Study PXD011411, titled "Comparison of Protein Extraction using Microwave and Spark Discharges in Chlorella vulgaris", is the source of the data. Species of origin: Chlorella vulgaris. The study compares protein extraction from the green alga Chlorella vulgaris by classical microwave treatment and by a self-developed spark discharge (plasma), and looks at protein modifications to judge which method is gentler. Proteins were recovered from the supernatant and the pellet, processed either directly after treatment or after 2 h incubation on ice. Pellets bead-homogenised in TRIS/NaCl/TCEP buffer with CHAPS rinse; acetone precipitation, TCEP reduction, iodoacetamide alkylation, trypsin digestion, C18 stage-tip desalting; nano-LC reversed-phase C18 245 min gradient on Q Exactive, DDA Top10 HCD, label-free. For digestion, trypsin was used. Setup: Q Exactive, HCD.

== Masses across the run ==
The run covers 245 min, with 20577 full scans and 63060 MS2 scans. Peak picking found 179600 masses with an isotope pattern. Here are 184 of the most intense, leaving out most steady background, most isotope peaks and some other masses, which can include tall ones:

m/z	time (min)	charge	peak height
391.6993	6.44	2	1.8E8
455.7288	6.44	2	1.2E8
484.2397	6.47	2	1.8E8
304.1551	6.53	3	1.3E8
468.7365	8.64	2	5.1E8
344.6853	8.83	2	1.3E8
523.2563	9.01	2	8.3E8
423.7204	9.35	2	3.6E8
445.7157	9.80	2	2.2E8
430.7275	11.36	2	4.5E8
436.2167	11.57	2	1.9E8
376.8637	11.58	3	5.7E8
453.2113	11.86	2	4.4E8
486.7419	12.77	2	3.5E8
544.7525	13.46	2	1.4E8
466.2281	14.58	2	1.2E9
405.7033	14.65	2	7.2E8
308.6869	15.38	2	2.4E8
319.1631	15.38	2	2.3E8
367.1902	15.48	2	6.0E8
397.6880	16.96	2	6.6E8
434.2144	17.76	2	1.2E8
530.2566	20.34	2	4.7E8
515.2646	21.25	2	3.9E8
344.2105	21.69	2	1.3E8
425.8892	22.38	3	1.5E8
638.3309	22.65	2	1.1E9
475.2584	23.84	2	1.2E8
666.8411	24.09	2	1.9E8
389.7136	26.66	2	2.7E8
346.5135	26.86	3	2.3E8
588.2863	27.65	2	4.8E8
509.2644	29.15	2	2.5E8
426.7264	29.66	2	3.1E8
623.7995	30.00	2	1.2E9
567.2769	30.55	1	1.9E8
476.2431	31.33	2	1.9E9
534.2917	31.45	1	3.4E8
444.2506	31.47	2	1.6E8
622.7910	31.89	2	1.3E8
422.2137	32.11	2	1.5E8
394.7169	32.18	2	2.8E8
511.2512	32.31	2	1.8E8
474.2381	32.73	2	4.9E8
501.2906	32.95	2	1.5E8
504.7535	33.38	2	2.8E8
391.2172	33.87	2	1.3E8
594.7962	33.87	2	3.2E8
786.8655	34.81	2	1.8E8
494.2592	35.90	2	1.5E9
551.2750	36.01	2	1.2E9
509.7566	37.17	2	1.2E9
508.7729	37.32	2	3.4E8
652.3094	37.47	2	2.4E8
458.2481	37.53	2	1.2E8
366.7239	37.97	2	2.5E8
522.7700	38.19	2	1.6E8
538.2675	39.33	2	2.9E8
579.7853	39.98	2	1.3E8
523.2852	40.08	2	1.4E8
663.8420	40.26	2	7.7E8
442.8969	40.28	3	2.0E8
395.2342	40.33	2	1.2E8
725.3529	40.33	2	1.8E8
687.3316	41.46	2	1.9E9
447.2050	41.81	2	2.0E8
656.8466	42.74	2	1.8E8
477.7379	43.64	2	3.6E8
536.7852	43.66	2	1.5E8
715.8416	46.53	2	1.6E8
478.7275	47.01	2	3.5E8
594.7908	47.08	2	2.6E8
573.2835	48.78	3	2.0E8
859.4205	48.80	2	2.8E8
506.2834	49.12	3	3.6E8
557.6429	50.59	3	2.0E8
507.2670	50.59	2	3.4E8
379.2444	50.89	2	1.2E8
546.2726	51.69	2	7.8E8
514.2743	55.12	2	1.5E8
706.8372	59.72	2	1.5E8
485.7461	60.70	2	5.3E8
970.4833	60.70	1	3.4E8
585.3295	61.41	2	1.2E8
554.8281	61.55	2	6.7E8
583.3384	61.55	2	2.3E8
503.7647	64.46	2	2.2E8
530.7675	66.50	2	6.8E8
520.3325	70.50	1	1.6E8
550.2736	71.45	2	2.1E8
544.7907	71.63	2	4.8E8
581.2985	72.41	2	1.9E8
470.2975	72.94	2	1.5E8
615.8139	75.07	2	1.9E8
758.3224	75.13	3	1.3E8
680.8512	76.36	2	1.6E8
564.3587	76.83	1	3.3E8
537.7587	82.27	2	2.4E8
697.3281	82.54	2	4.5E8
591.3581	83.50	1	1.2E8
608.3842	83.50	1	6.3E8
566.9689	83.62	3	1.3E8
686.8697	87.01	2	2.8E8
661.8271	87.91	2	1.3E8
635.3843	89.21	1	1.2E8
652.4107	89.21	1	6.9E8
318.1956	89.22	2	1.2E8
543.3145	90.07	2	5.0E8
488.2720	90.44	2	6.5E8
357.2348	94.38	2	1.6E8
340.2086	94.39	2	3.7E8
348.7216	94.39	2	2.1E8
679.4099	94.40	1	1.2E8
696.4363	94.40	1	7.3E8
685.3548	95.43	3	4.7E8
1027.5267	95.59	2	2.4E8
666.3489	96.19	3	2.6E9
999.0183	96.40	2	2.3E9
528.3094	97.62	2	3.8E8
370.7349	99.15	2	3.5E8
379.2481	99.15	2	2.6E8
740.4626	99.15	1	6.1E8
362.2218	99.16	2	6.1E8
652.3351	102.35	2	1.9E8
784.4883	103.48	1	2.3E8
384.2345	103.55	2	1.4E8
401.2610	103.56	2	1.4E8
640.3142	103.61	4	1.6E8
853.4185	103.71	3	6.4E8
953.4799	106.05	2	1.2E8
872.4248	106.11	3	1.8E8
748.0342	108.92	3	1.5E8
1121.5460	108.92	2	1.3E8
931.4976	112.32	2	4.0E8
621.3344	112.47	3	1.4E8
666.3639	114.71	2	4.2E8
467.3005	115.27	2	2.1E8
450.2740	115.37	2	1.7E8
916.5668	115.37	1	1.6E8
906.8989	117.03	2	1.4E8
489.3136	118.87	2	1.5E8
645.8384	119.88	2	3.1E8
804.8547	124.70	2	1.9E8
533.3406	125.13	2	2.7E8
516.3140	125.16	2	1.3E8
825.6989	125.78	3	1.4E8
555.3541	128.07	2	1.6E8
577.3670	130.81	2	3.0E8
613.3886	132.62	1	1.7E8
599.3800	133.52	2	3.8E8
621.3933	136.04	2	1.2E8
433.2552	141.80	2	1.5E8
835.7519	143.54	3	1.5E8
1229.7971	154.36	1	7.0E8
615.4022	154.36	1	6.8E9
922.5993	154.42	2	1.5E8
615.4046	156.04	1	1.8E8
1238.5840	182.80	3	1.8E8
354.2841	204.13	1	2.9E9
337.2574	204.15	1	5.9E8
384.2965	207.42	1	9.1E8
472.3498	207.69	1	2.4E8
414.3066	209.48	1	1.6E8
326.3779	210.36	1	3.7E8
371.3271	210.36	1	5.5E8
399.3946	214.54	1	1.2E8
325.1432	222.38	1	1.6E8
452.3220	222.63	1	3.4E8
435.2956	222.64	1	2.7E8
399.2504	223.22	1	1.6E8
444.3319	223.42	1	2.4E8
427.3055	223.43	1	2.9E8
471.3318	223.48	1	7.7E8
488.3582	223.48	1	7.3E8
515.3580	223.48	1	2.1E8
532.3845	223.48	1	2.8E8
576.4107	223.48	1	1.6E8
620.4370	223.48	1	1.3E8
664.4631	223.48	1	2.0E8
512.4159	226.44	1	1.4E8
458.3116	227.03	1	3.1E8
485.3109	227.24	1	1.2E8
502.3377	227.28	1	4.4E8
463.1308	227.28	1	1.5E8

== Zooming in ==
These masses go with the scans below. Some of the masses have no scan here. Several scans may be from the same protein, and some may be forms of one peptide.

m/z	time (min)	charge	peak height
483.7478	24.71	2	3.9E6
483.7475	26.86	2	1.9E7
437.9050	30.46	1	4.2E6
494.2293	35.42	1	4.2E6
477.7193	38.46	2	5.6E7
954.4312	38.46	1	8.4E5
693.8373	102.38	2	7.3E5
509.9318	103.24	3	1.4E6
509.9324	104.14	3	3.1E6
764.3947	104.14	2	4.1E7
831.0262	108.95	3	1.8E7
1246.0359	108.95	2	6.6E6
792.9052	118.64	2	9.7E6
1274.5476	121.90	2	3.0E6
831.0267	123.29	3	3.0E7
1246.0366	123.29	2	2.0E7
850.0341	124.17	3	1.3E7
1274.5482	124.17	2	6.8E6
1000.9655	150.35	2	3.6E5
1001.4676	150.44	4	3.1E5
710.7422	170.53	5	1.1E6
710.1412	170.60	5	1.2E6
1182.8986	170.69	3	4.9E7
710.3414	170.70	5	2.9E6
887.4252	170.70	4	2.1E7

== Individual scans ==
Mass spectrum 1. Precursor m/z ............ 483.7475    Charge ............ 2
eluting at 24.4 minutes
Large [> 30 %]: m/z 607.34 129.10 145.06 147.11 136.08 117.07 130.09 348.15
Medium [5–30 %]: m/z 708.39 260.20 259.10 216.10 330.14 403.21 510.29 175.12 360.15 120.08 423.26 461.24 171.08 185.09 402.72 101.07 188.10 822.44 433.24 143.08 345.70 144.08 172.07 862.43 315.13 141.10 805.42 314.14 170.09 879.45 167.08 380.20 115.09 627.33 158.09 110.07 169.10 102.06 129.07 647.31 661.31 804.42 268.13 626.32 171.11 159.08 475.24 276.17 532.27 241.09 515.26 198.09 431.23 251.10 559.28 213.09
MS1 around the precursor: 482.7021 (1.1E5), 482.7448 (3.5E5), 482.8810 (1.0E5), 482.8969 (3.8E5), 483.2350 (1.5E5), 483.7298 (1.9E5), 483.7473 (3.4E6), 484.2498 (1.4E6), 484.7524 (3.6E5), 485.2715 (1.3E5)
Peptide: SGNTPSYLK
Confidence in the match: very high, 99%
Fragment assignments: {"y5": 607.34, "y1-H2O": 129.10, "b2": 145.06, "y1": 147.11, "immonium Y": 136.08, "a2": 117.07, "y1-NH3": 130.09, "internal PSY": 348.15, "y6": 708.39, "y2": 260.20, "b3": 259.10, "internal NT": 216.10, "internal PSY-H2O": 330.14, "y7-NH3^2": 403.21, "y4": 510.29, "b4": 360.15, "y3": 423.26, "internal PSYL": 461.24, "internal PS": 185.09, "y7-H2O^2": 402.72, "internal NT-CO": 188.10, "y7": 822.44, "y6-H2O^2": 345.70, "internal GN-CO": 144.08, "internal GN": 172.07, "y8-NH3": 862.43, "y8": 879.45, "internal PS-H2O": 167.08, "y7-H2O": 804.42, "parent-NH3^2": 475.24, "b3-H2O": 241.09, "internal NT-H2O": 198.09, "internal SY": 251.10}

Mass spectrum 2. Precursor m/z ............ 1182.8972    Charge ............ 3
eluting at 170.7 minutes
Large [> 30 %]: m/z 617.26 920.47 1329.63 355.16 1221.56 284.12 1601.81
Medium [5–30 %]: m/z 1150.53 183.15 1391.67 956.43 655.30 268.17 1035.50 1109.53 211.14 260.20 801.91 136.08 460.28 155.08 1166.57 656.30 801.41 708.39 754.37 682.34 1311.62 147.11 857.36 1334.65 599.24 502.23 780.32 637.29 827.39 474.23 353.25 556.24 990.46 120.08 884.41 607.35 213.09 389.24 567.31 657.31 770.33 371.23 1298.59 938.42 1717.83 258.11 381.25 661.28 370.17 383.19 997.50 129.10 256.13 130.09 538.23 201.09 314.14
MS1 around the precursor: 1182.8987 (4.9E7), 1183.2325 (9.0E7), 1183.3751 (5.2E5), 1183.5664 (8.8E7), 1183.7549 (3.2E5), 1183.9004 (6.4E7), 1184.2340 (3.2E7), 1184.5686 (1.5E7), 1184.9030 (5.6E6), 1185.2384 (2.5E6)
Peptide: VSGGPAGEVSDPLYPGEAFDPLGLADDPDTFAELK
Confidence in the match: very high, 99%
Fragment assignments: {"internal PGEAFD": 617.26, "y8": 920.47, "b14": 1329.63, "internal PAGE": 355.16, "y11": 1221.56, "internal PGE": 284.12, "y15": 1601.81, "y10": 1150.53, "internal PL-CO": 183.15, "y13": 1391.67, "b11": 956.43, "b8": 655.30, "internal PLG": 268.17, "y9": 1035.50, "y21^2": 1109.53, "internal PL": 211.14, "y2": 260.20, "y15^2 iso1": 801.91, "immonium Y": 136.08, "y4": 460.28, "internal GP": 155.08, "b13": 1166.57, "y15^2": 801.41, "y6": 708.39, "b9": 754.37, "b14-H2O": 1311.62, "y1": 147.11, "y12": 1334.65, "internal PGEAF": 502.23, "b8-H2O": 637.29, "immonium F": 120.08, "y5": 607.35, "internal DP": 213.09, "y3": 389.24, "internal PLGLAD": 567.31, "y3-H2O": 371.23, "b11-H2O": 938.42, "internal AGE": 258.11, "internal PLGL": 381.25, "internal PDTFAE": 661.28, "internal DPLG": 383.19, "y1-H2O": 129.10, "y1-NH3": 130.09, "internal EA": 201.09, "internal PDT": 314.14}

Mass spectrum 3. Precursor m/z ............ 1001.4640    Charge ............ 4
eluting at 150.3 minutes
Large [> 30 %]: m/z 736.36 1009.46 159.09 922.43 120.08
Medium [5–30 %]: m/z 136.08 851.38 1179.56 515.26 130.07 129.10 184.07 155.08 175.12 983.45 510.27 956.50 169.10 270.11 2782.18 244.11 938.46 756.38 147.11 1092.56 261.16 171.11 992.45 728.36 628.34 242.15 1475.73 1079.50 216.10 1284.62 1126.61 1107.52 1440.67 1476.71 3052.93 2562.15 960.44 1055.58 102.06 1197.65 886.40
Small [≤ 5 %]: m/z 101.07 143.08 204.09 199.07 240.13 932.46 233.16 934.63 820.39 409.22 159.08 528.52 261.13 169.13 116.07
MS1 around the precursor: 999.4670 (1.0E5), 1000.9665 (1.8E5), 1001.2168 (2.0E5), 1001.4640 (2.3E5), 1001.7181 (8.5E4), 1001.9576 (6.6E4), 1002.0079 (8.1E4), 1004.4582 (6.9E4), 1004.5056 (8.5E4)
Peptide: FLGPFSGNTPSYLKGEYPGDYGWDTAGLSADPETFSR with an M+3 precursor
Confidence in the match: moderate, 80%
Competing matches: FLGPFSGN[Deamidated]TPSYLKGEYPGDYGWDTAGLSADPETFSR with an M+2 precursor, very low, 10%
Either deamidation, or the instrument picked a heavier isotope.
Fragment assignments, assuming the first: {"y6": 736.36, "y9": 1009.46, "immonium W": 159.09, "y8": 922.43, "immonium F": 120.08, "immonium Y": 136.08, "y7": 851.38, "y11": 1179.56, "internal GP": 155.08, "y1": 175.12, "y4": 510.27, "internal PGD": 270.11, "internal GW": 244.11, "b2": 261.16, "internal LG": 171.11, "internal AGL": 242.15, "internal NT": 216.10, "immonium E": 102.06, "a2": 233.16, "b8": 820.39, "y3": 409.22}

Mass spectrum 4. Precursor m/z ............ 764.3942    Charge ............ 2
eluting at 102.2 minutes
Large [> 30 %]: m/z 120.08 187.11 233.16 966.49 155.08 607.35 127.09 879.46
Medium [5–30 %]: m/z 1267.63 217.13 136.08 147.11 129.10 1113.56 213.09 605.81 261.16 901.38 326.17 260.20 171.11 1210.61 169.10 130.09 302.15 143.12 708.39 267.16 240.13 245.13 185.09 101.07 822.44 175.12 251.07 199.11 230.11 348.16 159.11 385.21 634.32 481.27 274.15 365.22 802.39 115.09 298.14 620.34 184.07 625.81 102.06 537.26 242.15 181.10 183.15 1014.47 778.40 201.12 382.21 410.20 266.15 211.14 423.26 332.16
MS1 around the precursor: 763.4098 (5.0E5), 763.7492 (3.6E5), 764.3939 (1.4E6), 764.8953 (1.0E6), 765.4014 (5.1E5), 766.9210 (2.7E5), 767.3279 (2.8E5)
Relative to scan 1, this peptide measures about 561.29 Da heavier. The peaks in common include scan 1's y1, y2, y3, y5, y6, y7 and y8.
Peptide: FLGPFSGNTPSYLK
Confidence in the match: very high, 99%
Fragment assignments: {"immonium F": 120.08, "a2": 233.16, "y9": 966.49, "internal GP": 155.08, "y5": 607.35, "internal GP-CO": 127.09, "y8": 879.46, "y12": 1267.63, "internal PF-CO": 217.13, "immonium Y": 136.08, "y1": 147.11, "y1-H2O": 129.10, "y10": 1113.56, "y11^2": 605.81, "b2": 261.16, "y2": 260.20, "internal LG": 171.11, "y11": 1210.61, "y1-NH3": 130.09, "internal GPF": 302.15, "internal LG-CO": 143.12, "y6": 708.39, "internal PF": 245.13, "internal PS": 185.09, "y7": 822.44, "internal TP": 199.11, "internal PSY": 348.16, "y12^2": 634.32, "b8-H2O": 802.39, "y12-NH3^2": 625.81, "internal TP-H2O": 181.10, "y3": 423.26, "internal PFS": 332.16}

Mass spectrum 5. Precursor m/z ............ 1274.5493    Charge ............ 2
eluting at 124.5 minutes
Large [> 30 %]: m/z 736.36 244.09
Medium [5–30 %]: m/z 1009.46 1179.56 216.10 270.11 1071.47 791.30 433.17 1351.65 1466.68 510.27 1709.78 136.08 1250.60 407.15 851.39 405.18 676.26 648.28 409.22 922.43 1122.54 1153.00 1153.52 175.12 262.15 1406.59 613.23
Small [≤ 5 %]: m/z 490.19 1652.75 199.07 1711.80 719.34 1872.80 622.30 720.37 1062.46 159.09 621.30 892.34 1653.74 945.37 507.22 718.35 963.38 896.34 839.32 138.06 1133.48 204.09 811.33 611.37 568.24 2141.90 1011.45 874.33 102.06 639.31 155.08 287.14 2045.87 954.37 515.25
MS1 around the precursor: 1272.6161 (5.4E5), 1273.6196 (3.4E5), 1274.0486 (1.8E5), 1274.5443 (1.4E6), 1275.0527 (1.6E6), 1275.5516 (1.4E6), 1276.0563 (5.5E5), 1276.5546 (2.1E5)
Peptide: [Carbamidomethyl]-GEYPGDYGWDTAGLSADPETFSR
Confidence in the match: moderate, 65%
Competing matches: GE[Carbamidomethyl]YPGDYGWDTAGLSADPETFSR, very low, 5%
Too few site-determining ions to place the modification firmly.
Fragment assignments, assuming the first: {"y6": 736.36, "b2": 244.09, "y9": 1009.46, "y11": 1179.56, "a2": 216.10, "internal PGD": 270.11, "y20^2": 1071.47, "internal YPGD": 433.17, "y13": 1351.65, "y14": 1466.68, "y4": 510.27, "y16": 1709.78, "immonium Y": 136.08, "y12": 1250.60, "b3": 407.15, "y7": 851.39, "b6": 676.26, "y3": 409.22, "y8": 922.43, "y10": 1122.54, "y21^2": 1153.00, "y1": 175.12, "y2": 262.15, "internal PGDYG": 490.19, "y15": 1652.75, "y6-NH3": 719.34, "y20-H2O^2": 1062.46, "immonium W": 159.09, "y5-H2O": 621.30, "y6-H2O": 718.35, "b8": 896.34, "b7": 839.32, "a7": 811.33, "immonium E": 102.06, "y5": 639.31, "internal PG": 155.08}

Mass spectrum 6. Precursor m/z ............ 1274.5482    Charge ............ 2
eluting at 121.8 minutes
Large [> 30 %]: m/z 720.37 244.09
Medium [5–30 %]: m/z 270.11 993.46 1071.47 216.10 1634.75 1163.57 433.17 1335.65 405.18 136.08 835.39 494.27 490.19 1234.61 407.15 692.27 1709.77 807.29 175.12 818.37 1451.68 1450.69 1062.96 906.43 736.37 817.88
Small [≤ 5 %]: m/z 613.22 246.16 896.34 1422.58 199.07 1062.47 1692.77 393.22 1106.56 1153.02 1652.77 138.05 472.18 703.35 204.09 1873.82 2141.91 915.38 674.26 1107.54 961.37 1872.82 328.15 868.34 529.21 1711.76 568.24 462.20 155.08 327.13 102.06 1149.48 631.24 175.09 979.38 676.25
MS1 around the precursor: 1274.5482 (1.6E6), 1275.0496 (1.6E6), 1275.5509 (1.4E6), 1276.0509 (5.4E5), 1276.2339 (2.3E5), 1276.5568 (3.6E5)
Peptide: [Carbamidomethyl]-GEYPGDYGWDTAGLSADPETFSR
Confidence in the match: low, 40%
Fragment assignments: {"b2": 244.09, "internal PGD": 270.11, "y20^2": 1071.47, "a2": 216.10, "y15-H2O": 1634.75, "internal YPGD": 433.17, "immonium Y": 136.08, "internal PGDYG": 490.19, "b3": 407.15, "y16": 1709.77, "y1": 175.12, "y15-NH3^2": 818.37, "y20-NH3^2": 1062.96, "y6": 736.37, "y15-H2O^2": 817.88, "b8": 896.34, "y20-H2O^2": 1062.47, "y16-NH3": 1692.77, "y21^2": 1153.02, "y15": 1652.77, "y17 iso1": 1873.82, "y20": 2141.91, "y17": 1872.82, "internal PET": 328.15, "a8": 868.34, "immonium E": 102.06, "b6": 676.25}

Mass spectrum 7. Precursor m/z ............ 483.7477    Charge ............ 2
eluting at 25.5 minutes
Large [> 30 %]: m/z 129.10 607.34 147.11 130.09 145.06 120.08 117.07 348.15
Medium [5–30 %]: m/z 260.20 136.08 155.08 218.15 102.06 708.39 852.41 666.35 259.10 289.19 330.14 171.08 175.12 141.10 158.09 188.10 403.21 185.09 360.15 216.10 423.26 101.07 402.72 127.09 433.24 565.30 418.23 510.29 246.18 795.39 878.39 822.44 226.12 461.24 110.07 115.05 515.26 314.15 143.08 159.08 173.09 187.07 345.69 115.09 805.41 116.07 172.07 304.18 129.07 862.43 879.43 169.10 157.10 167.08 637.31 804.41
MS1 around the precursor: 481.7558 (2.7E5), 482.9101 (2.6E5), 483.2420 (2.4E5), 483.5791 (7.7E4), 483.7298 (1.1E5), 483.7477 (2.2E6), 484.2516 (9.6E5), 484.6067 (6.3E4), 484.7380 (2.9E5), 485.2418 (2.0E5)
The same precursor as scan 1. The peaks in common include scan 1's b4, y1, y2, y3, y4, y5, y6 and y7.
Peptide: SGNTPSYLK
Confidence in the match: very high, 99%
Fragment assignments: {"y1-H2O": 129.10, "y5": 607.34, "y1": 147.11, "y1-NH3": 130.09, "b2": 145.06, "a2": 117.07, "internal PSY": 348.15, "y2": 260.20, "immonium Y": 136.08, "y6": 708.39, "b3": 259.10, "internal PSY-H2O": 330.14, "internal NT-CO": 188.10, "y7-NH3^2": 403.21, "internal PS": 185.09, "b4": 360.15, "internal NT": 216.10, "y3": 423.26, "y7-H2O^2": 402.72, "y4": 510.29, "y7": 822.44, "internal PSYL": 461.24, "y6-H2O^2": 345.69, "y7-NH3": 805.41, "internal GN": 172.07, "y5^2": 304.18, "y8-NH3": 862.43, "internal PS-CO": 157.10, "internal PS-H2O": 167.08}

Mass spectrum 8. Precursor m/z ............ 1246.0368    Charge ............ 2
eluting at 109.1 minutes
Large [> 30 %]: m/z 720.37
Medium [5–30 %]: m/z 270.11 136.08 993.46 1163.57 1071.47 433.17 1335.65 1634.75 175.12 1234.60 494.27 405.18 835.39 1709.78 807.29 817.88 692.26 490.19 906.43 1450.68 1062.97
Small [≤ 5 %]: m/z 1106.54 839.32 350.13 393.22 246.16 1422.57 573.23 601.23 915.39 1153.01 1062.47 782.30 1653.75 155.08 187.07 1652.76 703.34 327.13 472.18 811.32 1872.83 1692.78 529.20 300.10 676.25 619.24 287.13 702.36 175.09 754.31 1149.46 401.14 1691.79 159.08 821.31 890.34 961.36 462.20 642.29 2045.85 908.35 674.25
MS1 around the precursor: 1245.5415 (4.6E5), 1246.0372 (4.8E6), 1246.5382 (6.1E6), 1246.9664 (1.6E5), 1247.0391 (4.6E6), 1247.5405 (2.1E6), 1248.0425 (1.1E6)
Peptide: GEYPGDYGWDTAGLSADPETFSR
Confidence in the match: high, 90%
Fragment assignments: {"internal PGD": 270.11, "immonium Y": 136.08, "y20^2": 1071.47, "internal YPGD": 433.17, "y15-H2O": 1634.75, "y1": 175.12, "y16": 1709.78, "y15-H2O^2": 817.88, "internal PGDYG": 490.19, "y20-NH3^2": 1062.97, "b8": 839.32, "b3": 350.13, "b6-H2O": 601.23, "y21^2": 1153.01, "y20-H2O^2": 1062.47, "b7": 782.30, "b2": 187.07, "y15": 1652.76, "a8": 811.32, "y17": 1872.83, "b6": 619.24, "a7": 754.31, "a2": 159.08, "b8-H2O": 821.31}

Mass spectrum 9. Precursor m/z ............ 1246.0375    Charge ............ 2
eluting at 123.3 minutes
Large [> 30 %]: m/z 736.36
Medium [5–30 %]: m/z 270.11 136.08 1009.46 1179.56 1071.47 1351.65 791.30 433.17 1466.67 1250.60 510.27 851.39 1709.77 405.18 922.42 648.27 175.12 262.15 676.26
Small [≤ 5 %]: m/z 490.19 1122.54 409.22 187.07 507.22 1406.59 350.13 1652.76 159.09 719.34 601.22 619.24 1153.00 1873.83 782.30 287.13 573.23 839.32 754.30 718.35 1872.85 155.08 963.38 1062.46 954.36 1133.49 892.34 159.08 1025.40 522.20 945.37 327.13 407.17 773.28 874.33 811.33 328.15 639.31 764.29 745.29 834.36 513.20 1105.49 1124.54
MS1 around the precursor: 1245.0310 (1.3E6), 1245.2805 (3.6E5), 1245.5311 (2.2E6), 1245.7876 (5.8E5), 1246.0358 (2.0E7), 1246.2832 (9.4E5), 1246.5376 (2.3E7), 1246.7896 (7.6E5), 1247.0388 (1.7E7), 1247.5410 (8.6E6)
The same precursor as scan 8, but 14 min later. Shared peaks include scan 8's b7, b8, y1, y15, y16, y17, y20^2 and y21^2.
Peptide: GEYPGDYGWDTAGLSADPETFSR
Confidence in the match: very high, 99%
Fragment assignments: {"y6": 736.36, "internal PGD": 270.11, "immonium Y": 136.08, "y9": 1009.46, "y11": 1179.56, "y20^2": 1071.47, "y13": 1351.65, "internal YPGD": 433.17, "y14": 1466.67, "y12": 1250.60, "y4": 510.27, "y7": 851.39, "y16": 1709.77, "y8": 922.42, "y1": 175.12, "y2": 262.15, "internal PGDYG": 490.19, "y10": 1122.54, "y3": 409.22, "b2": 187.07, "b3": 350.13, "y15": 1652.76, "immonium W": 159.09, "y6-NH3": 719.34, "b6-H2O": 601.22, "b6": 619.24, "y21^2": 1153.00, "b7": 782.30, "b8": 839.32, "a7": 754.30, "y6-H2O": 718.35, "y17": 1872.85, "internal PG": 155.08, "y20-H2O^2": 1062.46, "a2": 159.08, "b9": 1025.40, "internal DYGW": 522.20, "internal YGW": 407.17, "internal PET": 328.15, "y5": 639.31, "b7-H2O": 764.29, "y7-NH3": 834.36}

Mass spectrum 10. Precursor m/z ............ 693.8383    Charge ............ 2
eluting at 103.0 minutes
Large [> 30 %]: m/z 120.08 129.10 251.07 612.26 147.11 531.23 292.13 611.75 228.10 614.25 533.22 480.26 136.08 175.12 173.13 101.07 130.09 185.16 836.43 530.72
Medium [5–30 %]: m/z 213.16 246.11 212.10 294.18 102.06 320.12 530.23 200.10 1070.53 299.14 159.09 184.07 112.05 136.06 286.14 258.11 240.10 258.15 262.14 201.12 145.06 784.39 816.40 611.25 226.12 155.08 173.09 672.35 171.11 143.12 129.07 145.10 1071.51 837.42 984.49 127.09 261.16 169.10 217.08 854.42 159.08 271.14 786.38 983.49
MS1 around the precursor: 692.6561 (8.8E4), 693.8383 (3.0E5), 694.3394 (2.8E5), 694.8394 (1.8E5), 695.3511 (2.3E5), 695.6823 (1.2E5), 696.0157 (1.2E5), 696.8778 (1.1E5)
Peptide: SGTASFGEAVWFK
Confidence in the match: very high, 99%
Fragment assignments: {"immonium F": 120.08, "y1-H2O": 129.10, "y1": 147.11, "internal SFG": 292.13, "b3-H2O": 228.10, "y3": 480.26, "y1-NH3": 130.09, "y7": 836.43, "b3": 246.11, "y2": 294.18, "immonium E": 102.06, "y9": 1070.53, "b4-H2O": 299.14, "immonium W": 159.09, "internal GEA": 258.11, "internal GEA-H2O": 240.10, "b2": 145.06, "y8 iso1": 984.49, "y8": 983.49}

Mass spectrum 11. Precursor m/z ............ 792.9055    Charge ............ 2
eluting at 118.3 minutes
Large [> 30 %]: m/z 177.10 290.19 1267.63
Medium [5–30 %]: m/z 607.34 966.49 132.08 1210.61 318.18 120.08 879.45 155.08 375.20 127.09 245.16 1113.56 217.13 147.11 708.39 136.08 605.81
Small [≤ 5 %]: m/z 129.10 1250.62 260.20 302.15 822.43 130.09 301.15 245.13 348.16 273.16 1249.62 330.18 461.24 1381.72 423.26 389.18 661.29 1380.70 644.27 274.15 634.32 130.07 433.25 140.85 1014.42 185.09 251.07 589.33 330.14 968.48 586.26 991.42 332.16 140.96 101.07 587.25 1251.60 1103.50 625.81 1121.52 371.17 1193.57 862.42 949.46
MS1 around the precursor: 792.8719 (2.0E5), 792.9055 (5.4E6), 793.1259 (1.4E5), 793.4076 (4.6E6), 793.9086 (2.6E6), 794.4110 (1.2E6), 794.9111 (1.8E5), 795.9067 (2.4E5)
Compared with scan 4, the neutral mass is about 57.02 Da heavier. Shared peaks include scan 4's y7, y8, y9, y10, y11, y11^2, y12 and y12^2. Moved by the same mass: that scan's b2 to 318.18.
Peptide: [Carbamidomethyl]-FLGPFSGNTPSYLK
Confidence in the match: moderate, 65%
Fragment assignments: {"a1": 177.10, "a2": 290.19, "y12": 1267.63, "y5": 607.34, "y9": 966.49, "y11": 1210.61, "b2": 318.18, "immonium F": 120.08, "y8": 879.45, "internal GP": 155.08, "b3": 375.20, "internal GP-CO": 127.09, "y10": 1113.56, "internal PF-CO": 217.13, "y1": 147.11, "y6": 708.39, "immonium Y": 136.08, "y11^2": 605.81, "y1-H2O": 129.10, "y12-H2O iso1": 1250.62, "y2": 260.20, "internal GPF": 302.15, "y7": 822.43, "y1-NH3": 130.09, "internal PF": 245.13, "internal PSY": 348.16, "y12-H2O": 1249.62, "internal PSYL": 461.24, "y3": 423.26, "internal GPFS": 389.18, "y13": 1380.70, "y12^2": 634.32, "internal PS": 185.09, "y5-H2O": 589.33, "internal PSY-H2O": 330.14, "internal PFS": 332.16, "y12-NH3^2": 625.81, "y11-NH3": 1193.57, "y9-NH3": 949.46}

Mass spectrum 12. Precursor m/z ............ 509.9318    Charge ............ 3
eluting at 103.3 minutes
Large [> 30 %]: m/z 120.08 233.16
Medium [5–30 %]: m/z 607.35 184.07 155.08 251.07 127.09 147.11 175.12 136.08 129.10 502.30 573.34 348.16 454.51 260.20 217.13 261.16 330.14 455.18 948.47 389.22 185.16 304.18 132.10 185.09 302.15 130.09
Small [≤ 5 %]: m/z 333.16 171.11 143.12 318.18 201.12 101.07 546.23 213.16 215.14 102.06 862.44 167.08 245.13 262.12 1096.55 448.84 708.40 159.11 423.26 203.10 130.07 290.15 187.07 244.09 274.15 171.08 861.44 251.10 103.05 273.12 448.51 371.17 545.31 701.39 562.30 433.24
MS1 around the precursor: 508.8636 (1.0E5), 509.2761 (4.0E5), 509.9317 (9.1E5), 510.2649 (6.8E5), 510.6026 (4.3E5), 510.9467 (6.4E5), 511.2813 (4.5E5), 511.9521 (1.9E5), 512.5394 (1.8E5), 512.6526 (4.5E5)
Same neutral mass as scan 4, at another charge. Shared peaks include that scan's b2, y1, y2, y3, y5 and y6.
Peptide: FLGPFSGNTPSYLK
Confidence in the match: very high, 99%
Fragment assignments: {"immonium F": 120.08, "a2": 233.16, "y5": 607.35, "internal GP": 155.08, "internal GP-CO": 127.09, "y1": 147.11, "immonium Y": 136.08, "y1-H2O": 129.10, "internal PSY": 348.16, "y2": 260.20, "internal PF-CO": 217.13, "b2": 261.16, "internal PSY-H2O": 330.14, "y9-H2O": 948.47, "y5^2": 304.18, "internal PS": 185.09, "internal GPF": 302.15, "y1-NH3": 130.09, "internal LG": 171.11, "internal LG-CO": 143.12, "b3": 318.18, "y8-NH3": 862.44, "internal PS-H2O": 167.08, "internal PF": 245.13, "y6": 708.40, "y3": 423.26, "y8-H2O": 861.44, "internal SY": 251.10, "internal GNT": 273.12, "b5": 562.30}

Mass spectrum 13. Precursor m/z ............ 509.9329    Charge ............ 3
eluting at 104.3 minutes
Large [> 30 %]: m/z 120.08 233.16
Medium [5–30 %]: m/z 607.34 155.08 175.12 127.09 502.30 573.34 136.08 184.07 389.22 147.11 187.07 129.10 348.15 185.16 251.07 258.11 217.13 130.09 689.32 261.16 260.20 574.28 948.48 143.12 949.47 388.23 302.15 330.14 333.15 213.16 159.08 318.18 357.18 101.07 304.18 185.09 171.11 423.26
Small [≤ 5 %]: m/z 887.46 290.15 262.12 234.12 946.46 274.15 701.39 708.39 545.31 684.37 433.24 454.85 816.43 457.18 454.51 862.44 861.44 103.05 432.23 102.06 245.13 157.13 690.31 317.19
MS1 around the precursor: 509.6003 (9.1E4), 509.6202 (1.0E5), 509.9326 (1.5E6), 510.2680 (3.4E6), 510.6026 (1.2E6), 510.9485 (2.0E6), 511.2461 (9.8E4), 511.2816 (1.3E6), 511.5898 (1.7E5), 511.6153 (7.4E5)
The same neutral mass as scan 4, at another charge, but 2 min later. Shared peaks include that scan's b2, y1, y2, y3, y5 and y6.
Peptide: FLGPFSGNTPSYLK
Confidence in the match: very high, 99%
Fragment assignments: {"immonium F": 120.08, "a2": 233.16, "y5": 607.34, "internal GP": 155.08, "internal GP-CO": 127.09, "immonium Y": 136.08, "y1": 147.11, "y1-H2O": 129.10, "internal PSY": 348.15, "internal PF-CO": 217.13, "y1-NH3": 130.09, "b2": 261.16, "y2": 260.20, "y9-H2O": 948.48, "internal LG-CO": 143.12, "y9-NH3": 949.47, "internal GPF": 302.15, "internal PSY-H2O": 330.14, "b3": 318.18, "y5^2": 304.18, "internal PS": 185.09, "internal LG": 171.11, "y3": 423.26, "y6": 708.39, "y8-H2O iso1": 862.44, "y8-H2O": 861.44, "internal PF": 245.13}

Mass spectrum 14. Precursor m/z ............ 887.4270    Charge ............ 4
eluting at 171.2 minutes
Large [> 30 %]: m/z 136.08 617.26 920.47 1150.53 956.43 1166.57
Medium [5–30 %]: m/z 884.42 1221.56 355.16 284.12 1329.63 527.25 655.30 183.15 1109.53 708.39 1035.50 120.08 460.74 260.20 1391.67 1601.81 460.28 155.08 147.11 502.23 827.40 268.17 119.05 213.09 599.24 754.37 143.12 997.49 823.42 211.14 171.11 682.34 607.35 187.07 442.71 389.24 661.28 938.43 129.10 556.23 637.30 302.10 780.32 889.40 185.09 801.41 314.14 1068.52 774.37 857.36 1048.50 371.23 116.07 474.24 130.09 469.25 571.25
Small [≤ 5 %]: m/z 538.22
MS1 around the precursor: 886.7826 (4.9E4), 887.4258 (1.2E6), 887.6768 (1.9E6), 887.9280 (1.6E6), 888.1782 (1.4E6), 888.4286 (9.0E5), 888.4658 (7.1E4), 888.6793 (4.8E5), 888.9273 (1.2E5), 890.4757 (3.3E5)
Same neutral mass as scan 2, in a different charge state and at about the same time. Recurring here: scan 2's y8, y9, y10, y11, y13, y15, y15^2 and y21^2.
Peptide: VSGGPAGEVSDPLYPGEAFDPLGLADDPDTFAELK
Confidence in the match: very high, 99%
Fragment assignments: {"immonium Y": 136.08, "internal PGEAFD": 617.26, "y8": 920.47, "y10": 1150.53, "b11": 956.43, "b13": 1166.57, "y11": 1221.56, "internal PAGE": 355.16, "internal PGE": 284.12, "b14": 1329.63, "b8": 655.30, "internal PL-CO": 183.15, "y21^2": 1109.53, "y6": 708.39, "y9": 1035.50, "immonium F": 120.08, "y8^2": 460.74, "y2": 260.20, "y13": 1391.67, "y15": 1601.81, "y4": 460.28, "internal GP": 155.08, "y1": 147.11, "internal PGEAF": 502.23, "internal PLG": 268.17, "internal DP": 213.09, "b9": 754.37, "internal LG-CO": 143.12, "y7": 823.42, "internal PL": 211.14, "internal LG": 171.11, "y5": 607.35, "internal GE": 187.07, "y3": 389.24, "internal PDTFAE": 661.28, "b11-H2O": 938.43, "y1-H2O": 129.10, "b8-H2O": 637.30, "internal ADD": 302.10, "internal DP-CO": 185.09, "y15^2": 801.41, "internal PDT": 314.14, "y3-H2O": 371.23, "y1-NH3": 130.09}

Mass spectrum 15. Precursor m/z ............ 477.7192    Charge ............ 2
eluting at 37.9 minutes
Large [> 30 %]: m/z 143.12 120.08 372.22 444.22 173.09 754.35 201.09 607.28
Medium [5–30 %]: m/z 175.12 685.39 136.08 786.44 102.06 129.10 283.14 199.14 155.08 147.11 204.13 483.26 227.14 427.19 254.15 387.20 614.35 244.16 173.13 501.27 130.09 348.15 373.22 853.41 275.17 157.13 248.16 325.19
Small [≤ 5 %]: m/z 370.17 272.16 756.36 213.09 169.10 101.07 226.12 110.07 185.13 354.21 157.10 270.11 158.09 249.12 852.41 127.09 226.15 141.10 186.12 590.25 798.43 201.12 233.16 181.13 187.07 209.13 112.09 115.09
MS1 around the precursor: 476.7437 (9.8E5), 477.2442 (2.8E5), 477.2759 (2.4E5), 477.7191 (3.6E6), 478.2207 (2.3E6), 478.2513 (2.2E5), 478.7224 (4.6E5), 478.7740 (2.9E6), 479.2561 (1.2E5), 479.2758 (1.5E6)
Peptide: AEFYGPDR
Confidence in the match: very high, 99%
Fragment assignments: {"immonium F": 120.08, "y4": 444.22, "a2": 173.09, "y6": 754.35, "b2": 201.09, "y5": 607.28, "y1": 175.12, "immonium Y": 136.08, "immonium E": 102.06, "internal GP": 155.08, "y4-NH3": 427.19, "y3": 387.20, "b3": 348.15, "y3-NH3": 370.17, "internal PD": 213.09, "internal GPD": 270.11, "y1-NH3": 158.09, "internal GP-CO": 127.09, "y5-NH3": 590.25, "immonium R-NH3": 112.09}

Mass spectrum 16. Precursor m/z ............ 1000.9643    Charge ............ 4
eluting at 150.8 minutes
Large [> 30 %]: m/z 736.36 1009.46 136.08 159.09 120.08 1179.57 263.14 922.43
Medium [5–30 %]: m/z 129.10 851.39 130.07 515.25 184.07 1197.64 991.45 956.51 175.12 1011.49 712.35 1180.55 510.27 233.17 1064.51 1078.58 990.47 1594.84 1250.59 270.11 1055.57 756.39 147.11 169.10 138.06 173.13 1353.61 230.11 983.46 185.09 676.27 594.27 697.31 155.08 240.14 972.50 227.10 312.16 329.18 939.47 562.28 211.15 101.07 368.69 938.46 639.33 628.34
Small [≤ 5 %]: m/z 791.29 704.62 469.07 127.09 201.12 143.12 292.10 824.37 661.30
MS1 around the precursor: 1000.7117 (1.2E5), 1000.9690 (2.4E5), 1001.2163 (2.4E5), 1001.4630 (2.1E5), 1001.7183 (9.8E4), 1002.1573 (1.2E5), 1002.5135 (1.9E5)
Peptide: FLGPFSGNTPSYLKGEYPGDYGWDTAGLSADPETFSR with an M+1 precursor
Confidence in the match: high, 85%
Fragment assignments: {"y6": 736.36, "y9": 1009.46, "immonium Y": 136.08, "immonium W": 159.09, "immonium F": 120.08, "y11": 1179.57, "y8": 922.43, "y7": 851.39, "y9-H2O": 991.45, "y1": 175.12, "y4": 510.27, "a2": 233.17, "b20^2": 1064.51, "y12": 1250.59, "internal PGD": 270.11, "internal LS-CO": 173.13, "internal TAG": 230.11, "internal PS": 185.09, "internal PGDYGW": 676.27, "internal GP": 155.08, "internal PE": 227.10, "internal AGLS": 329.18, "y6^2": 368.69, "internal GP-CO": 127.09, "internal LS": 201.12}

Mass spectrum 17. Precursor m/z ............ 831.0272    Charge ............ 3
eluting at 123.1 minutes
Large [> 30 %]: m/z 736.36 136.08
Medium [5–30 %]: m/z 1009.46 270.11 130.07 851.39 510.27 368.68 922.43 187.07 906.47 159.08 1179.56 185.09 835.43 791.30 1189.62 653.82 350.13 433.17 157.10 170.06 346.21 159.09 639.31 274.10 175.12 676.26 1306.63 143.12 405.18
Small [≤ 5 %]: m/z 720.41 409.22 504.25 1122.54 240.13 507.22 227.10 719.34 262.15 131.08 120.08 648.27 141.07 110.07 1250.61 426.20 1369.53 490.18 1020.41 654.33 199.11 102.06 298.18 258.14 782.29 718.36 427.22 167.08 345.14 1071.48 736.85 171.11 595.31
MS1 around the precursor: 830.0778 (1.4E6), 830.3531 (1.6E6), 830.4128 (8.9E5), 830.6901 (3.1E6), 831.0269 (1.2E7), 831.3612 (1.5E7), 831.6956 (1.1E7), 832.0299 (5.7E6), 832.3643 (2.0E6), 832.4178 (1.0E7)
Same neutral mass as scan 9, at another charge and at about the same time. The peaks in common include scan 9's y6, y7, y8, y9, y10, y11, y12 and y20^2.
Peptide: GEYPGDYGWDTAGLSADPETFSR
Confidence in the match: very high, 99%
Fragment assignments: {"y6": 736.36, "immonium Y": 136.08, "y9": 1009.46, "internal PGD": 270.11, "y7": 851.39, "y4": 510.27, "y6^2": 368.68, "y8": 922.43, "b2": 187.07, "a2": 159.08, "y11": 1179.56, "b3": 350.13, "internal YPGD": 433.17, "immonium W": 159.09, "y5": 639.31, "internal SAD": 274.10, "y1": 175.12, "internal GL-CO": 143.12, "y3": 409.22, "y10": 1122.54, "internal GLS-H2O": 240.13, "internal PE": 227.10, "y2": 262.15, "immonium F": 120.08, "y12": 1250.61, "y7^2": 426.20, "b13": 1369.53, "internal PE-CO": 199.11, "immonium E": 102.06, "internal GLS": 258.14, "b7": 782.29, "y6-H2O": 718.36, "internal DTAG": 345.14, "y20^2": 1071.48, "internal GL": 171.11}

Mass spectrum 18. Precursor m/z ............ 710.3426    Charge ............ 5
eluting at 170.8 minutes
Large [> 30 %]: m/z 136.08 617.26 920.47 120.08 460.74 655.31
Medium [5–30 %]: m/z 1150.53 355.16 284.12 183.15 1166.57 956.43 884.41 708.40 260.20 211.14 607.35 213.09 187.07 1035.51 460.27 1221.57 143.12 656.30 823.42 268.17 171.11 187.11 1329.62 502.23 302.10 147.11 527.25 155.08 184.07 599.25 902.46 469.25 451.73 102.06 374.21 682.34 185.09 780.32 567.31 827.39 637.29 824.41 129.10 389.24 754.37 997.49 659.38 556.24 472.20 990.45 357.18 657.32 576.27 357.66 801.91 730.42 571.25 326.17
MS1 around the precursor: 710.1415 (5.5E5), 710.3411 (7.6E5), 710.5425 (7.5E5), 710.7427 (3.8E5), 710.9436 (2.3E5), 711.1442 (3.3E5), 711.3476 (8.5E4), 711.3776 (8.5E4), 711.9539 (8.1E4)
Peptide: VSGGPAGEVSDPLYPGEAFDPLGLADDPDTFAELK with an M+1 precursor
Confidence in the match: very high, 99%
Fragment assignments: {"immonium Y": 136.08, "internal PGEAFD": 617.26, "y8": 920.47, "immonium F": 120.08, "y8^2": 460.74, "b8": 655.31, "y10": 1150.53, "internal PAGE": 355.16, "internal PGE": 284.12, "internal PL-CO": 183.15, "b13": 1166.57, "b11": 956.43, "y6": 708.40, "y2": 260.20, "internal PL": 211.14, "y5": 607.35, "internal DP": 213.09, "internal GE": 187.07, "y9": 1035.51, "y4": 460.27, "y11": 1221.57, "internal LG-CO": 143.12, "y7": 823.42, "internal PLG": 268.17, "internal LG": 171.11, "b2": 187.11, "b14": 1329.62, "internal PGEAF": 502.23, "internal ADD": 302.10, "y1": 147.11, "internal GP": 155.08, "y8-H2O": 902.46, "y8-H2O^2": 451.73, "immonium E": 102.06, "internal PLY": 374.21, "internal DP-CO": 185.09, "internal PLGLAD": 567.31, "b8-H2O": 637.29, "y1-H2O": 129.10, "y3": 389.24, "b9": 754.37, "internal AGEV": 357.18, "internal DPL": 326.17}

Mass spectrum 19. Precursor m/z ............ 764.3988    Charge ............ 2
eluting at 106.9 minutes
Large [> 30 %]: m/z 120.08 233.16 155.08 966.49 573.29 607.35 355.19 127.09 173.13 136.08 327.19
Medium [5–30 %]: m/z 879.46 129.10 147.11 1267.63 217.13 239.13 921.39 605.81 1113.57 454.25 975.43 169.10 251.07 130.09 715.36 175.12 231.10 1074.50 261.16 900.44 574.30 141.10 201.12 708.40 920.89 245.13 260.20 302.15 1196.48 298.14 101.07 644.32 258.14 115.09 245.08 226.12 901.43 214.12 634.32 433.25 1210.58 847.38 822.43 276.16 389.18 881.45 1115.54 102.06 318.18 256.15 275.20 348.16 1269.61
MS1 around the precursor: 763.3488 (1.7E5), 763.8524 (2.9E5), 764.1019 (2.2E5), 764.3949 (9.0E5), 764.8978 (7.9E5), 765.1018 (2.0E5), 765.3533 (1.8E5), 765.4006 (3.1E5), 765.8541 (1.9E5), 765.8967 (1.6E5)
Same neutral mass as scan 13, at another charge, but 3 min later. Shared peaks include that scan's b2, b3, y1, y2, y5 and y6.
Peptide: FLGPFSGNTPSYLK
Confidence in the match: very high, 99%
Fragment assignments: {"immonium F": 120.08, "a2": 233.16, "internal GP": 155.08, "y9": 966.49, "y5": 607.35, "internal GP-CO": 127.09, "immonium Y": 136.08, "y8": 879.46, "y1-H2O": 129.10, "y1": 147.11, "y12": 1267.63, "internal PF-CO": 217.13, "y11^2": 605.81, "y10": 1113.57, "y1-NH3": 130.09, "b2": 261.16, "y6": 708.40, "internal PF": 245.13, "y2": 260.20, "internal GPF": 302.15, "y12^2": 634.32, "y7": 822.43, "internal GPFS": 389.18, "b3": 318.18, "internal PSY": 348.16}

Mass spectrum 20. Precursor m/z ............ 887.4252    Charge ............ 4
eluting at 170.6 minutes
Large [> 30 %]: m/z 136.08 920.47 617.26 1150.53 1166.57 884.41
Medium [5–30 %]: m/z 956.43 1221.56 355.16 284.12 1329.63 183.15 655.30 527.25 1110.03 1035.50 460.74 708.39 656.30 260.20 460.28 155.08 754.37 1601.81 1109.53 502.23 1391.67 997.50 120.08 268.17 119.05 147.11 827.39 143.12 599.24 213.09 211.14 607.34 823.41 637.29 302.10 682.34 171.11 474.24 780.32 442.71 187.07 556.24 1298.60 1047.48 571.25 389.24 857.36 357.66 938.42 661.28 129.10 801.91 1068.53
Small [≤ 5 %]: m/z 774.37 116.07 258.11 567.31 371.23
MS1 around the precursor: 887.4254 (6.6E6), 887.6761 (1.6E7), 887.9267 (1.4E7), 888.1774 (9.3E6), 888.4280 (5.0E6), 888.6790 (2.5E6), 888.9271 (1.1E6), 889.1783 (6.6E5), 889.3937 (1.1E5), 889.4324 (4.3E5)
The same neutral mass as scan 2, in a different charge state and at about the same time. Shared peaks include that scan's y6, y8, y9, y10, y11, y13, y15 and y21^2.
Peptide: VSGGPAGEVSDPLYPGEAFDPLGLADDPDTFAELK
Confidence in the match: very high, 99%
Fragment assignments: {"immonium Y": 136.08, "y8": 920.47, "internal PGEAFD": 617.26, "y10": 1150.53, "b13": 1166.57, "b11": 956.43, "y11": 1221.56, "internal PAGE": 355.16, "internal PGE": 284.12, "b14": 1329.63, "internal PL-CO": 183.15, "b8": 655.30, "y21^2 iso1": 1110.03, "y9": 1035.50, "y8^2": 460.74, "y6": 708.39, "y2": 260.20, "y4": 460.28, "internal GP": 155.08, "b9": 754.37, "y15": 1601.81, "y21^2": 1109.53, "internal PGEAF": 502.23, "y13": 1391.67, "immonium F": 120.08, "internal PLG": 268.17, "y1": 147.11, "internal LG-CO": 143.12, "internal DP": 213.09, "internal PL": 211.14, "y5": 607.34, "y7": 823.41, "b8-H2O": 637.29, "internal ADD": 302.10, "internal LG": 171.11, "internal GE": 187.07, "y3": 389.24, "b11-H2O": 938.42, "internal PDTFAE": 661.28, "y1-H2O": 129.10, "internal AGE": 258.11, "internal PLGLAD": 567.31, "y3-H2O": 371.23}

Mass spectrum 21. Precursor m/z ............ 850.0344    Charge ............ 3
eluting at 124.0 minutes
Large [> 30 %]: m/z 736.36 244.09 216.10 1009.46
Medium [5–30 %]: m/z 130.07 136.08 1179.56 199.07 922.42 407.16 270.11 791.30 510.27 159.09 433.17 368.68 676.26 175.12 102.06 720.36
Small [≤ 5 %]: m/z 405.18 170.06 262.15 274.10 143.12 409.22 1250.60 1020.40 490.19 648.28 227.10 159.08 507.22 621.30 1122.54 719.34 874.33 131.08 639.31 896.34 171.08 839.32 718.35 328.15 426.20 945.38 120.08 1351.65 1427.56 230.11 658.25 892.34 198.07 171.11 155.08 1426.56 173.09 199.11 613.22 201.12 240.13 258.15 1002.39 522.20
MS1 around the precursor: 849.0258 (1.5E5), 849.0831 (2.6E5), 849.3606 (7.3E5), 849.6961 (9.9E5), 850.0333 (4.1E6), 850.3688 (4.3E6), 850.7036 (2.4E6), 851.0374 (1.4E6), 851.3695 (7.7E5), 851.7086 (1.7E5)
Relative to scan 9, this peptide measures about 57.02 Da heavier. Recurring here: that scan's y5, y6, y8, y9, y10, y11, y12 and y13. Shifted by that mass: scan 9's b2 to 244.09, b3 to 407.16, b6 to 676.26, b7 to 839.32, b8 to 896.34.
Peptide: [Carbamidomethyl]-GEYPGDYGWDTAGLSADPETFSR
Confidence in the match: moderate, 75%
Fragment assignments: {"y6": 736.36, "b2": 244.09, "a2": 216.10, "y9": 1009.46, "immonium Y": 136.08, "y11": 1179.56, "y8": 922.42, "b3": 407.16, "internal PGD": 270.11, "y4": 510.27, "immonium W": 159.09, "internal YPGD": 433.17, "y6^2": 368.68, "b6": 676.26, "y1": 175.12, "immonium E": 102.06, "y2": 262.15, "internal SAD": 274.10, "internal GL-CO": 143.12, "y3": 409.22, "y12": 1250.60, "internal PGDYG": 490.19, "internal PE": 227.10, "internal SA": 159.08, "y5-H2O": 621.30, "y10": 1122.54, "y6-NH3": 719.34, "internal SA-CO": 131.08, "y5": 639.31, "b8": 896.34, "b7": 839.32, "y6-H2O": 718.35, "internal PET": 328.15, "y7^2": 426.20, "immonium F": 120.08, "y13": 1351.65, "internal TAG": 230.11, "b6-H2O": 658.25, "internal GL": 171.11, "internal PG": 155.08, "b13": 1426.56, "internal TA": 173.09, "internal PE-CO": 199.11, "internal LS": 201.12, "internal GLS-H2O": 240.13, "internal GLS": 258.15, "internal DYGW": 522.20}

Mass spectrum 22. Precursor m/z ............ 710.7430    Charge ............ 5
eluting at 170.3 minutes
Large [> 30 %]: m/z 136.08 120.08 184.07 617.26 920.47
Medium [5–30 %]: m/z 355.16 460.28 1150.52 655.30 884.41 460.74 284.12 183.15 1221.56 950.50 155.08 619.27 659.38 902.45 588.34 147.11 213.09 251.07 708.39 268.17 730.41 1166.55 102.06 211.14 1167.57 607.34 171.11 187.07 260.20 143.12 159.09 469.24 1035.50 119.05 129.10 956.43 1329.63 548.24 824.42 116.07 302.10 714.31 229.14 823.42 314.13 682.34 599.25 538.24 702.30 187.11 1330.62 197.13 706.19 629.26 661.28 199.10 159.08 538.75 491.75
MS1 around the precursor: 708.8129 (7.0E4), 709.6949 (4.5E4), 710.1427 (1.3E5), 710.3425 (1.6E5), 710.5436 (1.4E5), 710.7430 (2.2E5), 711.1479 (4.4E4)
Peptide: VSGGPAGEVSDPLYPGEAFDPLGLADDPDTFAELK with an M+3 precursor
Confidence in the match: high, 90%
Fragment assignments: {"immonium Y": 136.08, "immonium F": 120.08, "internal PGEAFD": 617.26, "y8": 920.47, "internal PAGE": 355.16, "y4": 460.28, "y10": 1150.52, "b8": 655.30, "y8^2": 460.74, "internal PGE": 284.12, "internal PL-CO": 183.15, "y11": 1221.56, "internal GP": 155.08, "y8-H2O": 902.45, "y1": 147.11, "internal DP": 213.09, "y6": 708.39, "internal PLG": 268.17, "immonium E": 102.06, "internal PL": 211.14, "y5": 607.34, "internal LG": 171.11, "internal GE": 187.07, "y2": 260.20, "internal LG-CO": 143.12, "b6": 469.24, "y9": 1035.50, "y1-H2O": 129.10, "b11": 956.43, "b14": 1329.63, "y7 iso1": 824.42, "internal ADD": 302.10, "y7": 823.42, "internal PDT": 314.13, "b2": 187.11, "internal PDTFAE": 661.28, "internal GE-CO": 159.08}

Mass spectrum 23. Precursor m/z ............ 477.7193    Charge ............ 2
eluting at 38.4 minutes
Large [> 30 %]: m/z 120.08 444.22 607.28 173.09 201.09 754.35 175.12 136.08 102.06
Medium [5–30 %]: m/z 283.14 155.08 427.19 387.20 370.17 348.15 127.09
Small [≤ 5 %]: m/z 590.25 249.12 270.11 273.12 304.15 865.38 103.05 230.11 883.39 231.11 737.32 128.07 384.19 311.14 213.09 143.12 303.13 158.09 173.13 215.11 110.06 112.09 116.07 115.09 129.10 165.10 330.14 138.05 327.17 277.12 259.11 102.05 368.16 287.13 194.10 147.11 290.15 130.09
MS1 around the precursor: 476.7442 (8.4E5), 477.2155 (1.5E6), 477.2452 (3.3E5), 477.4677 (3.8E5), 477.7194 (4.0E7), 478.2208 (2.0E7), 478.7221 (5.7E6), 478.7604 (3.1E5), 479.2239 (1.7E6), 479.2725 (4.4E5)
Same precursor as scan 15. Shared peaks include that scan's b2, b3, y1, y3, y4, y5 and y6.
Peptide: AEFYGPDR
Confidence in the match: very high, 99%
Fragment assignments: {"immonium F": 120.08, "y4": 444.22, "y5": 607.28, "a2": 173.09, "b2": 201.09, "y6": 754.35, "y1": 175.12, "immonium Y": 136.08, "immonium E": 102.06, "internal FY-CO": 283.14, "internal GP": 155.08, "y4-NH3": 427.19, "y3": 387.20, "y3-NH3": 370.17, "b3": 348.15, "internal GP-CO": 127.09, "y5-NH3": 590.25, "internal EF-CO": 249.12, "internal GPD": 270.11, "y2-NH3": 273.12, "y5^2": 304.15, "y7-H2O": 865.38, "y7": 883.39, "y6-NH3": 737.32, "internal FY": 311.14, "internal PD": 213.09, "y1-NH3": 158.09, "immonium R-NH3": 112.09, "b3-H2O": 330.14, "internal EF": 277.12, "internal EF-H2O": 259.11, "internal FYG": 368.16, "y2": 290.15}

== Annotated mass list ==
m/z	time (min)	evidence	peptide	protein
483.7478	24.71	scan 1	SGNTPSYLK	Chlorophyll a-b binding protein, chloroplastic (A0A9D4TV63)
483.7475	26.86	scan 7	SGNTPSYLK	Chlorophyll a-b binding protein, chloroplastic (A0A9D4TV63)
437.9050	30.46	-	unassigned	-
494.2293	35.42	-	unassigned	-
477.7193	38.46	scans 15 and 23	AEFYGPDR	Chlorophyll a-b binding protein, chloroplastic (A0A9D4TV63)
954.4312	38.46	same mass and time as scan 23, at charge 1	AEFYGPDR	Chlorophyll a-b binding protein, chloroplastic (A0A9D4TV63)
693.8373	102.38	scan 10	SGTASFGEAVWFK	Chlorophyll a-b binding protein, chloroplastic (A0A9D4TV63)
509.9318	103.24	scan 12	FLGPFSGNTPSYLK	Chlorophyll a-b binding protein, chloroplastic (A0A9D4TV63)
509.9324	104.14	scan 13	FLGPFSGNTPSYLK	Chlorophyll a-b binding protein, chloroplastic (A0A9D4TV63)
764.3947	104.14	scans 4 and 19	FLGPFSGNTPSYLK	Chlorophyll a-b binding protein, chloroplastic (A0A9D4TV63)
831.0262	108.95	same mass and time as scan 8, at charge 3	GEYPGDYGWDTAGLSADPETFSR	Chlorophyll a-b binding protein, chloroplastic (A0A9D4TV63)
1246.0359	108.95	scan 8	GEYPGDYGWDTAGLSADPETFSR	Chlorophyll a-b binding protein, chloroplastic (A0A9D4TV63)
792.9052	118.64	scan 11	[Carbamidomethyl]-FLGPFSGNTPSYLK (uncertain)	Chlorophyll a-b binding protein, chloroplastic (A0A9D4TV63), if the peptide is right
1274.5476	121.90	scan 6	[Carbamidomethyl]-GEYPGDYGWDTAGLSADPETFSR (only a guess)	Chlorophyll a-b binding protein, chloroplastic (A0A9D4TV63), if the peptide is right
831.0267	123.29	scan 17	GEYPGDYGWDTAGLSADPETFSR	Chlorophyll a-b binding protein, chloroplastic (A0A9D4TV63)
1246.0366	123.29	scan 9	GEYPGDYGWDTAGLSADPETFSR	Chlorophyll a-b binding protein, chloroplastic (A0A9D4TV63)
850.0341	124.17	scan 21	[Carbamidomethyl]-GEYPGDYGWDTAGLSADPETFSR (uncertain)	Chlorophyll a-b binding protein, chloroplastic (A0A9D4TV63), if the peptide is right
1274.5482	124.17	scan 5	[Carbamidomethyl]-GEYPGDYGWDTAGLSADPETFSR (uncertain)	Chlorophyll a-b binding protein, chloroplastic (A0A9D4TV63), if the peptide is right
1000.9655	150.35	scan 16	FLGPFSGNTPSYLKGEYPGDYGWDTAGLSADPETFSR with an M+1 precursor	Chlorophyll a-b binding protein, chloroplastic (A0A9D4TV63)
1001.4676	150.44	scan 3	FLGPFSGNTPSYLKGEYPGDYGWDTAGLSADPETFSR with an M+3 precursor (uncertain)	Chlorophyll a-b binding protein, chloroplastic (A0A9D4TV63)
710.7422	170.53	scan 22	VSGGPAGEVSDPLYPGEAFDPLGLADDPDTFAELK with an M+3 precursor	Chlorophyll a-b binding protein, chloroplastic (A0A9D4TV63)
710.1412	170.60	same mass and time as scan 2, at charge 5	VSGGPAGEVSDPLYPGEAFDPLGLADDPDTFAELK	Chlorophyll a-b binding protein, chloroplastic (A0A9D4TV63)
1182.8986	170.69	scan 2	VSGGPAGEVSDPLYPGEAFDPLGLADDPDTFAELK	Chlorophyll a-b binding protein, chloroplastic (A0A9D4TV63)
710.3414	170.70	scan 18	VSGGPAGEVSDPLYPGEAFDPLGLADDPDTFAELK with an M+1 precursor	Chlorophyll a-b binding protein, chloroplastic (A0A9D4TV63)
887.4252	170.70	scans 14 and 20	VSGGPAGEVSDPLYPGEAFDPLGLADDPDTFAELK	Chlorophyll a-b binding protein, chloroplastic (A0A9D4TV63)

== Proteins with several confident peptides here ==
- Scans 1, 2, 3, 4, 7, 8, 9, 10, 12, 13, 14, 15, 16, 17, 18, 19, 20, 22 and 23: 7 peptides of Chlorophyll a-b binding protein, chloroplastic (D9Q98_001760, A0A9D4TV63). These scans cover residues 26-33, 36-72, 100-112 and 156-190 of its 243 residues. Scans 5, 6, 11 and 21 may belong here too.